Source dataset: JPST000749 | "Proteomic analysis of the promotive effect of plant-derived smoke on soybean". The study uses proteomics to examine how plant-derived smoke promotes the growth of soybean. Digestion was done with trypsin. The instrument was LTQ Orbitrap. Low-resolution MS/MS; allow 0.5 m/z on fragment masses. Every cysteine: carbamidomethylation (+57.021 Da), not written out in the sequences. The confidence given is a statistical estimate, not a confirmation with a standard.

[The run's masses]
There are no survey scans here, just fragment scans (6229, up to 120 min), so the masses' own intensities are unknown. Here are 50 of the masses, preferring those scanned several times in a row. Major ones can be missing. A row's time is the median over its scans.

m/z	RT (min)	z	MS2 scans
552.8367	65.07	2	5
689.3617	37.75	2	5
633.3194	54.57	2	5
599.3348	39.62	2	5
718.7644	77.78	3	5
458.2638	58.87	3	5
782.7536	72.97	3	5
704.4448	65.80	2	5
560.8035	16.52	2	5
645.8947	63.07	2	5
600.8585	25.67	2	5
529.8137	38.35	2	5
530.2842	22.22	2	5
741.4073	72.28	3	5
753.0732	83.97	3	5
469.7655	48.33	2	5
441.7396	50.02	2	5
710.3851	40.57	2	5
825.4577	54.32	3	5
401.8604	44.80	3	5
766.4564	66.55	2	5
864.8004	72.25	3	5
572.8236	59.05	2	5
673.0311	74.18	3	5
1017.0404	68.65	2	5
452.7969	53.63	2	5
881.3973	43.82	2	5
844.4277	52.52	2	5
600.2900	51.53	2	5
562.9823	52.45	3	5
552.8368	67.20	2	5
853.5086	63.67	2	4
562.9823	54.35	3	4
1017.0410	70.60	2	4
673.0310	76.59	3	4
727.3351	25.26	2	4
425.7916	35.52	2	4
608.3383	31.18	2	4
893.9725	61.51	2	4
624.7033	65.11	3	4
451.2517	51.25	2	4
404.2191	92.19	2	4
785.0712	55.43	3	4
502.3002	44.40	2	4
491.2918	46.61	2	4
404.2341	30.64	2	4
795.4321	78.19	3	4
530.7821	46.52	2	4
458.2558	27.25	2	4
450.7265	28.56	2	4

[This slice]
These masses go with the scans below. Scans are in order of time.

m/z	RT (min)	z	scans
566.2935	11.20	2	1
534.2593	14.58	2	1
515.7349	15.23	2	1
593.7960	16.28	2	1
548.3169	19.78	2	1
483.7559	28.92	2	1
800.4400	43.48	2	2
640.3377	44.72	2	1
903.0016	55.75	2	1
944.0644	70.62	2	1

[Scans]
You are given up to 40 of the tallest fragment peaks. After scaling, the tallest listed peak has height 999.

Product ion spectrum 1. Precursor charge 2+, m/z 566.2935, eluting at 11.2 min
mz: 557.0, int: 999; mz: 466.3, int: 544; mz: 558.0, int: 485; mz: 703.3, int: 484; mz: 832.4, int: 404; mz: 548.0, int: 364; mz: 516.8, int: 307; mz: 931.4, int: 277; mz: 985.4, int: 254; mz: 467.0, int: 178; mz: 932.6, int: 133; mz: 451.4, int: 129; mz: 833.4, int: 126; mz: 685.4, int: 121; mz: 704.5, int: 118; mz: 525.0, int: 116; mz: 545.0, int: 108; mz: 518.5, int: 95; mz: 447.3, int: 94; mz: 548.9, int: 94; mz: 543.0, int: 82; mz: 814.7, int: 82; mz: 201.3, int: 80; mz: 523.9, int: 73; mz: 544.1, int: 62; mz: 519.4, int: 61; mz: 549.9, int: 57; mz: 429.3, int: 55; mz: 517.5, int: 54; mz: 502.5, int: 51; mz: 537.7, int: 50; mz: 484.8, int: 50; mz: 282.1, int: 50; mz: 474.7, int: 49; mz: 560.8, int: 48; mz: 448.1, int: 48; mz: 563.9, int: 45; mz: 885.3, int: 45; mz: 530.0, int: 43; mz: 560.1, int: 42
Annotation: 447.3 (y3); 518.5 (y4); 703.3 (y6); 832.4 (y7); 931.4 (y8); 466.3 (y8++); 516.8 (y9++); 201.3 (b2); 685.4 (b7); 985.4 (b9); 282.1 (b3-H2O); 557.0 (precursor-H2O++); 704.5 (y6 M+1); 833.4 (y7 M+1)
Match: VTVEGQAYHK
Confidence: 99%
Also possible: n/a

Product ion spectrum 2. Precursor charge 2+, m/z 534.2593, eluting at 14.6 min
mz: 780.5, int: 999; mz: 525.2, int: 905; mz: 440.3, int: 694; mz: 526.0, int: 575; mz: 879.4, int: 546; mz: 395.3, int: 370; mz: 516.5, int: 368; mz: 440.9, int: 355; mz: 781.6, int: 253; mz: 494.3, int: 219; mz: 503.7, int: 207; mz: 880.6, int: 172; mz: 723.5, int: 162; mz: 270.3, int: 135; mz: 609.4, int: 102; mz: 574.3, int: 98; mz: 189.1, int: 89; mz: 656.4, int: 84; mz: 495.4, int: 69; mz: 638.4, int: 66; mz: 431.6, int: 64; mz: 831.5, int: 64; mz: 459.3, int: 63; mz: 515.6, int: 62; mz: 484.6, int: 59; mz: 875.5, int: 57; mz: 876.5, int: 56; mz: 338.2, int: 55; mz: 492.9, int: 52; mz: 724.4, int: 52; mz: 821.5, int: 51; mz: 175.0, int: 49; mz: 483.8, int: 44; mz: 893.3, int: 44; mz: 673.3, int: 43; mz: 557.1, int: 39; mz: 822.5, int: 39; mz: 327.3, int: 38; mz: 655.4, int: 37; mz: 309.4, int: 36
Annotation: 338.2 (y2); 395.3 (y3); 494.3 (y4); 609.4 (y5); 723.5 (y6); 780.5 (y7); 879.4 (y8); 440.3 (y8++); 483.8 (y9++); 189.1 (b2); 459.3 (b5); 574.3 (b6); 673.3 (b7); 270.3 (b3-H2O); 327.3 (b4-H2O); 655.4 (b7-H2O); 656.4 (b7-NH3); 875.5 (b9-H2O); 525.2 (precursor-H2O++); 495.4 (y4 M+1); 724.4 (y6 M+1); 781.6 (y7 M+1); 880.6 (y8 M+1)
Match: TSVGNDVGYR
Confidence: 99%
Also possible: n/a

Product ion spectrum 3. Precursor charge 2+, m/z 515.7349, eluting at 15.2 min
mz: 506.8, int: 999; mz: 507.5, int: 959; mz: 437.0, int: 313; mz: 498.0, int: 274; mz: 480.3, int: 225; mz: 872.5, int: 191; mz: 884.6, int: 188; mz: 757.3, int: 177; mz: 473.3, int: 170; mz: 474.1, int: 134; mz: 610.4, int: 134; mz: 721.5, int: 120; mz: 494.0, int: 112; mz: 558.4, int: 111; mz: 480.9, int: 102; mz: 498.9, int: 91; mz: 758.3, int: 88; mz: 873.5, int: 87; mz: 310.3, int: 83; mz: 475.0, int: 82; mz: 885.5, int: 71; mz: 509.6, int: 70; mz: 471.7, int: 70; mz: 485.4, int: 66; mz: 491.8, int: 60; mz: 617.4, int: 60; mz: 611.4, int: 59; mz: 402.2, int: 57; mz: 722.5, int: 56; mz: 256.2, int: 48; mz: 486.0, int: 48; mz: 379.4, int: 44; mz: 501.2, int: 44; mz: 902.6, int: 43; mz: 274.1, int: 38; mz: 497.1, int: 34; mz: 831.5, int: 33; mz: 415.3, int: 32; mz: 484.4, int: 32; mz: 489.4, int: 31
Annotation: 310.3 (y2); 473.3 (y3); 610.4 (y4); 757.3 (y5); 379.4 (y5++); 872.5 (y6); 437.0 (y6++); 480.3 (y7++); 274.1 (b3); 558.4 (b5); 721.5 (b6); 884.6 (b7); 256.2 (b3-H2O); 506.8 (precursor-H2O++); 611.4 (y4 M+1); 722.5 (b6 M+1); 758.3 (y5 M+1); 873.5 (y6 M+1); 885.5 (b7 M+1)
Match: ASDFHYYK
Confidence: 99%
Also possible: n/a

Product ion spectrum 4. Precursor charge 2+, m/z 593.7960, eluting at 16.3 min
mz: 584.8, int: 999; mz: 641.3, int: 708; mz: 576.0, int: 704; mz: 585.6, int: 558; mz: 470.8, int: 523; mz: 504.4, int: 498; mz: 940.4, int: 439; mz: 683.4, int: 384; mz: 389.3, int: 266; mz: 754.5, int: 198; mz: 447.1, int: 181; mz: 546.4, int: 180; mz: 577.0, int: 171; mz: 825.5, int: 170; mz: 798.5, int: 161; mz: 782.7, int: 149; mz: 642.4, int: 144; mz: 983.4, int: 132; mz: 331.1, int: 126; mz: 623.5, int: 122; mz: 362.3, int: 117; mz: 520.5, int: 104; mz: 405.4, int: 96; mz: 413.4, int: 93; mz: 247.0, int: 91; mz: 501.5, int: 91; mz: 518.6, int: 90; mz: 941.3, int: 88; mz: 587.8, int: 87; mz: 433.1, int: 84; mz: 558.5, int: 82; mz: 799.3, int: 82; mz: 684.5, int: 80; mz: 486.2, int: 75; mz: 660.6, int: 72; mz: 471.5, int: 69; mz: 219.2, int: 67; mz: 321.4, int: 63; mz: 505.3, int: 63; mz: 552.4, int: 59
Annotation: 389.3 (y4); 504.4 (y5); 641.3 (y6); 321.4 (y6++); 754.5 (y7); 825.5 (y8); 413.4 (y8++); 940.4 (y9); 470.8 (y9++); 520.5 (y10++); 362.3 (b3); 433.1 (b4); 546.4 (b5); 683.4 (b6); 798.5 (b7); 983.4 (b9); 486.2 (y5-H2O); 219.2 (a2); 584.8 (precursor-H2O++); 505.3 (y5 M+1); 642.4 (y6 M+1); 684.5 (b6 M+1); 799.3 (b7 M+1); 941.3 (y9 M+1)
Match: FVDAIHN(deam)GQGK
Confidence: 99%
Also possible: n/a

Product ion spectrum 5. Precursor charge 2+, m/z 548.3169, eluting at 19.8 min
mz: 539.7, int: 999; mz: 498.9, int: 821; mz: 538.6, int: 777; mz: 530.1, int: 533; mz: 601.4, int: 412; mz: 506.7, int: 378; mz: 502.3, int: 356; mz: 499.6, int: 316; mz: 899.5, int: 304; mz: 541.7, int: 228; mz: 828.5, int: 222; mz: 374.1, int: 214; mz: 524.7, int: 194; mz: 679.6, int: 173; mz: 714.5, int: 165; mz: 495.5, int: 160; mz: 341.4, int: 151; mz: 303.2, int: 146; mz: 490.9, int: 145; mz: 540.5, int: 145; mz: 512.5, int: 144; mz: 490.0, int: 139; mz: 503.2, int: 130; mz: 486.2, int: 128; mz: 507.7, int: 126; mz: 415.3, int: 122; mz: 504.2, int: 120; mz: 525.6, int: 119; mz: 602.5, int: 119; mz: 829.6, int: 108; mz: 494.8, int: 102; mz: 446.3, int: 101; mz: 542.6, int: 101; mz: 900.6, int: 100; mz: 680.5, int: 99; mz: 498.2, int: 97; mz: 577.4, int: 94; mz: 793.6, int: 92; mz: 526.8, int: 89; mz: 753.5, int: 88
Annotation: 303.2 (y2); 374.1 (y3); 502.3 (y4); 601.4 (y5); 714.5 (y6); 828.5 (y7); 899.5 (y8); 498.9 (y9++); 793.6 (b8); 577.4 (b6-NH3); 539.7 (precursor-H2O++); 503.2 (y4 M+1); 602.5 (y5 M+1); 829.6 (y7 M+1); 900.6 (y8 M+1)
Match: VPANLVQAQR
Confidence: 99%
Also possible: n/a

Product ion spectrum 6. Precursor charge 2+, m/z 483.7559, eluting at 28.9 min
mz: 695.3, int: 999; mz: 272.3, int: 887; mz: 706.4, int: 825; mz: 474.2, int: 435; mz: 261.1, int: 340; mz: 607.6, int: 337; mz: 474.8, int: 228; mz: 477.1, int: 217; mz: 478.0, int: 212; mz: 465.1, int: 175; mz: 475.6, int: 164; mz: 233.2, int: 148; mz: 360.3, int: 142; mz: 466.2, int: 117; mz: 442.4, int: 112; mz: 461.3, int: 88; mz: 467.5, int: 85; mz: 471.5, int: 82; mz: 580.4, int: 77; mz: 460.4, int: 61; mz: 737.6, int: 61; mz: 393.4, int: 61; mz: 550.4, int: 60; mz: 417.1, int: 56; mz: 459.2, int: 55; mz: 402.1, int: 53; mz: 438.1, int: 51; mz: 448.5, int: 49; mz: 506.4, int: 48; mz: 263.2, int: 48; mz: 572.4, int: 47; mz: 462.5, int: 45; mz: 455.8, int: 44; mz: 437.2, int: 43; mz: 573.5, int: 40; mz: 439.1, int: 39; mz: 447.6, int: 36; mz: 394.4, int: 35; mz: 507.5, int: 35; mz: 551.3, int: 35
Annotation: 272.3 (y2); 550.4 (y4); 607.6 (y5); 706.4 (y6); 261.1 (b2); 360.3 (b3); 580.4 (b5); 695.3 (b6); 233.2 (a2); 474.8 (precursor-H2O++)
Match: IFVGYDPR
Confidence: 99%
Also possible: n/a

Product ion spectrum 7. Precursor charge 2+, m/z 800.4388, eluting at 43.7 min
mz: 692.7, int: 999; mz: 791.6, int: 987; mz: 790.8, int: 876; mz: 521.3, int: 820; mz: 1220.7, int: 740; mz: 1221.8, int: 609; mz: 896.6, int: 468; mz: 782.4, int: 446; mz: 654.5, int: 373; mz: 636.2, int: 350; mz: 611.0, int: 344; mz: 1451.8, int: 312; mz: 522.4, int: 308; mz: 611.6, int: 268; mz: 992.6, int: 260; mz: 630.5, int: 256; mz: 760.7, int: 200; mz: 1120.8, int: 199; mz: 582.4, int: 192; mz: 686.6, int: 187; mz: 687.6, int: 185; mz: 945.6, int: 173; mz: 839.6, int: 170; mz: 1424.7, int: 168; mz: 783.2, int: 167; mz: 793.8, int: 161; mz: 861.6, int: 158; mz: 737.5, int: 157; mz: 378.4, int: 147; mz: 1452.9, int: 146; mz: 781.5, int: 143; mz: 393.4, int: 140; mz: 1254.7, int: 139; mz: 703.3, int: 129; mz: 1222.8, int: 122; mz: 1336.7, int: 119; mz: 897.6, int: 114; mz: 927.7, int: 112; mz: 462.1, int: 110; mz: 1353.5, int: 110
Annotation: nothing assigned
Match: no confident match

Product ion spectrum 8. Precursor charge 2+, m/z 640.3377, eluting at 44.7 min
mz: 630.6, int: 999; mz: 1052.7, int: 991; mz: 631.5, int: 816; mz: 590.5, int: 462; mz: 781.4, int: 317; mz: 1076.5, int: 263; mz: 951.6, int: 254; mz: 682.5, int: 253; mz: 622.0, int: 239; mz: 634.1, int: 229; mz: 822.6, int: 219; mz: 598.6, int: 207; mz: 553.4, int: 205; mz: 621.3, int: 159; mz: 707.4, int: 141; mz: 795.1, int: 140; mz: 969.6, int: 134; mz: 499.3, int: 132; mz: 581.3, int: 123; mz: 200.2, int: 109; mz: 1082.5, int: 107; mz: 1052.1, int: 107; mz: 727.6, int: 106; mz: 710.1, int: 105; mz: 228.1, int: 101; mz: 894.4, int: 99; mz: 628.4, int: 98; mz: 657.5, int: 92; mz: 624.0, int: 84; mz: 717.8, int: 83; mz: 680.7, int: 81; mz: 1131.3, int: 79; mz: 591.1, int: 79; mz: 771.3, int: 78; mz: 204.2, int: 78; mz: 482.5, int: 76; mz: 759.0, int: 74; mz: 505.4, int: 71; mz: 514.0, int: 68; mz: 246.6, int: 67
Annotation: 204.2 (y2); 553.4 (y4); 682.5 (y5); 781.4 (y6); 894.4 (y7); 951.6 (y8); 1052.7 (y9); 228.1 (b2); 499.3 (b5); 598.6 (b6); 727.6 (b7); 1076.5 (b9); 482.5 (b5-NH3); 581.3 (b6-NH3); 200.2 (a2)
Match: NITGLVEWYGK
Confidence: 50%
Also possible: NLTGLVEWYGK - 50%
Leucine and isoleucine cannot be told apart here.

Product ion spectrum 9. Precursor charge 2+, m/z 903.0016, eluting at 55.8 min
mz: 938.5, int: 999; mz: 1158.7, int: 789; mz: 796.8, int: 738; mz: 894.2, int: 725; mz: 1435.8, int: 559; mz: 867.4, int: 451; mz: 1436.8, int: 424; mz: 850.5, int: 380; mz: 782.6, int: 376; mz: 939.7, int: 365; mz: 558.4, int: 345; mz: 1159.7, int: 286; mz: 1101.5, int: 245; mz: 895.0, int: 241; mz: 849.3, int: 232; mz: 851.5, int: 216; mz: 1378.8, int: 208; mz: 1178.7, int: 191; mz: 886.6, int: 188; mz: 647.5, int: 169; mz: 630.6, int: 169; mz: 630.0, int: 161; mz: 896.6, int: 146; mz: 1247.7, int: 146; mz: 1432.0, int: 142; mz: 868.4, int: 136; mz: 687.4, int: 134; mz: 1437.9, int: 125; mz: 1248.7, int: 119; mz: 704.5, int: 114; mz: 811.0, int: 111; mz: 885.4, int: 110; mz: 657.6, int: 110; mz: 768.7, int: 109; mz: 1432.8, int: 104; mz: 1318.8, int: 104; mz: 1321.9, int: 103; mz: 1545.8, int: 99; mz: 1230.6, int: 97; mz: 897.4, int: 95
Annotation: 558.4 (y5); 657.6 (y6); 938.5 (y9); 1158.7 (y11); 1321.9 (y12); 1378.8 (y13); 1435.8 (y14); 796.8 (y16++); 647.5 (b7); 704.5 (b8); 867.4 (b9); 1247.7 (b13); 1318.8 (b14); 1545.8 (b16); 687.4 (b8-NH3); 849.3 (b9-H2O); 1230.6 (b13-NH3); 894.2 (precursor-H2O++); 868.4 (b9 M+1); 939.7 (y9 M+1); 1159.7 (y11 M+1); 1248.7 (b13 M+1); 1436.8 (y14 M+1)
Match: NVGVGGYGYPALVALNLK
Confidence: 65%
Also possible: NVGVGGYGYPALVALNIK - 30%
Leucine and isoleucine cannot be told apart here.

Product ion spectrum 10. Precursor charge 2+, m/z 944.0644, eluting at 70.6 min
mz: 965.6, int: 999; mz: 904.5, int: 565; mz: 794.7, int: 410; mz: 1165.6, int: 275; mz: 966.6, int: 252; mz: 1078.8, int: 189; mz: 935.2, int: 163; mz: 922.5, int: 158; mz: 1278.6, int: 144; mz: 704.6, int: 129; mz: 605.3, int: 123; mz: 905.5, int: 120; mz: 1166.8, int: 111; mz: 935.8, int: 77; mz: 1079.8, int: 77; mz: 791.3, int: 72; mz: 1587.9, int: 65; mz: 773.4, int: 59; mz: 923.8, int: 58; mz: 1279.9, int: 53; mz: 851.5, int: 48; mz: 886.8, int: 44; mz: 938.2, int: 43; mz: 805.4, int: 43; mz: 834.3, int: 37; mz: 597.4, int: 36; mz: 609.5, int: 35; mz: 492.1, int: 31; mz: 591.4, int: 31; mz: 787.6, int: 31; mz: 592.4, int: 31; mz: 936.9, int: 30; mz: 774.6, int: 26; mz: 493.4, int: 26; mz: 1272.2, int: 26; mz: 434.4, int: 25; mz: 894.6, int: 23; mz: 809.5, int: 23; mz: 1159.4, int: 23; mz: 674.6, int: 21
Annotation: 434.4 (y4); 597.4 (y5); 965.6 (y9); 1078.8 (y10); 1165.6 (y11); 1278.6 (y12); 1587.9 (y15); 794.7 (y15++); 609.5 (b6); 809.5 (b8); 922.5 (b9); 492.1 (b5-H2O); 591.4 (b6-H2O); 704.6 (b7-H2O); 791.3 (b8-H2O); 904.5 (b9-H2O); 935.2 (precursor-H2O++); 905.5 (b9-H2O M+1); 966.6 (y9 M+1); 1079.8 (y10 M+1); 1166.8 (y11 M+1)
Match: VSIPLVLSLPATVYSLSK
Confidence: 90%
Also possible: n/a

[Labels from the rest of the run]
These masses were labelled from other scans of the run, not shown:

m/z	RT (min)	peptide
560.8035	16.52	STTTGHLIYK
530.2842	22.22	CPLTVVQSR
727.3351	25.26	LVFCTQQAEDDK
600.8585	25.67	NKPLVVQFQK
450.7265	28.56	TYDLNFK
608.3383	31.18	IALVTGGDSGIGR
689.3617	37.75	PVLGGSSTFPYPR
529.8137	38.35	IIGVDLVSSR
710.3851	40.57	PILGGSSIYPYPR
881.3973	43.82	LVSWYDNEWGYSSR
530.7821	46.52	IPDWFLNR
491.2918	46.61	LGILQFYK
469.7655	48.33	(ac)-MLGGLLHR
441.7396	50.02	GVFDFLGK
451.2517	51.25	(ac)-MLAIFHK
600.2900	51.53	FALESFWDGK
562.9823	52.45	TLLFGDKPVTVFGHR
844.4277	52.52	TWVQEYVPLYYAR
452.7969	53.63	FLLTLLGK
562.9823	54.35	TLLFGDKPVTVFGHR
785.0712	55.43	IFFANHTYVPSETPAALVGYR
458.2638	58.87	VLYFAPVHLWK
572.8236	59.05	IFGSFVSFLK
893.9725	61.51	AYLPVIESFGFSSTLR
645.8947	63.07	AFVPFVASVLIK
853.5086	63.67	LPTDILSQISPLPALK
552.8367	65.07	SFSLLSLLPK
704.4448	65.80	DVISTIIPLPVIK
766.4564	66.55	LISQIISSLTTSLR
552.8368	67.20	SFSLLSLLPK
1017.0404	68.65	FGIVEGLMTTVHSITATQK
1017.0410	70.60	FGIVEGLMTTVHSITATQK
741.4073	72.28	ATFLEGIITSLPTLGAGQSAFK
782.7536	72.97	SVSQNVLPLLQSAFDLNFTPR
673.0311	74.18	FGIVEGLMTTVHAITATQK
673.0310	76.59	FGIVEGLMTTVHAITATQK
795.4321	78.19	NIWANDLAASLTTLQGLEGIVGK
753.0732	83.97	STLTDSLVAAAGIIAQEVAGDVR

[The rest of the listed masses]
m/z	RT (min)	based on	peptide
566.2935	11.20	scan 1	VTVEGQAYHK
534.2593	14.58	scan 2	TSVGNDVGYR
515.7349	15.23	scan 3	ASDFHYYK
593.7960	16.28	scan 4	FVDAIHN(deam)GQGK
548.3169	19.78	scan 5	VPANLVQAQR
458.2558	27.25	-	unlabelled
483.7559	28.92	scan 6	IFVGYDPR
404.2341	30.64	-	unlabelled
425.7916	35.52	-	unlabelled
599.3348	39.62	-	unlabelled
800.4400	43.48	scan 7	unlabelled
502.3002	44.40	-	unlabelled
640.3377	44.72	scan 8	NITGLVEWYGK (I or L uncertain)
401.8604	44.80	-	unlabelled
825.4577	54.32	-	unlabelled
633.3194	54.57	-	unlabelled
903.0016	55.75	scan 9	NVGVGGYGYPALVALNLK (I or L uncertain)
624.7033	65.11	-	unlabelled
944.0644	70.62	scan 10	VSIPLVLSLPATVYSLSK
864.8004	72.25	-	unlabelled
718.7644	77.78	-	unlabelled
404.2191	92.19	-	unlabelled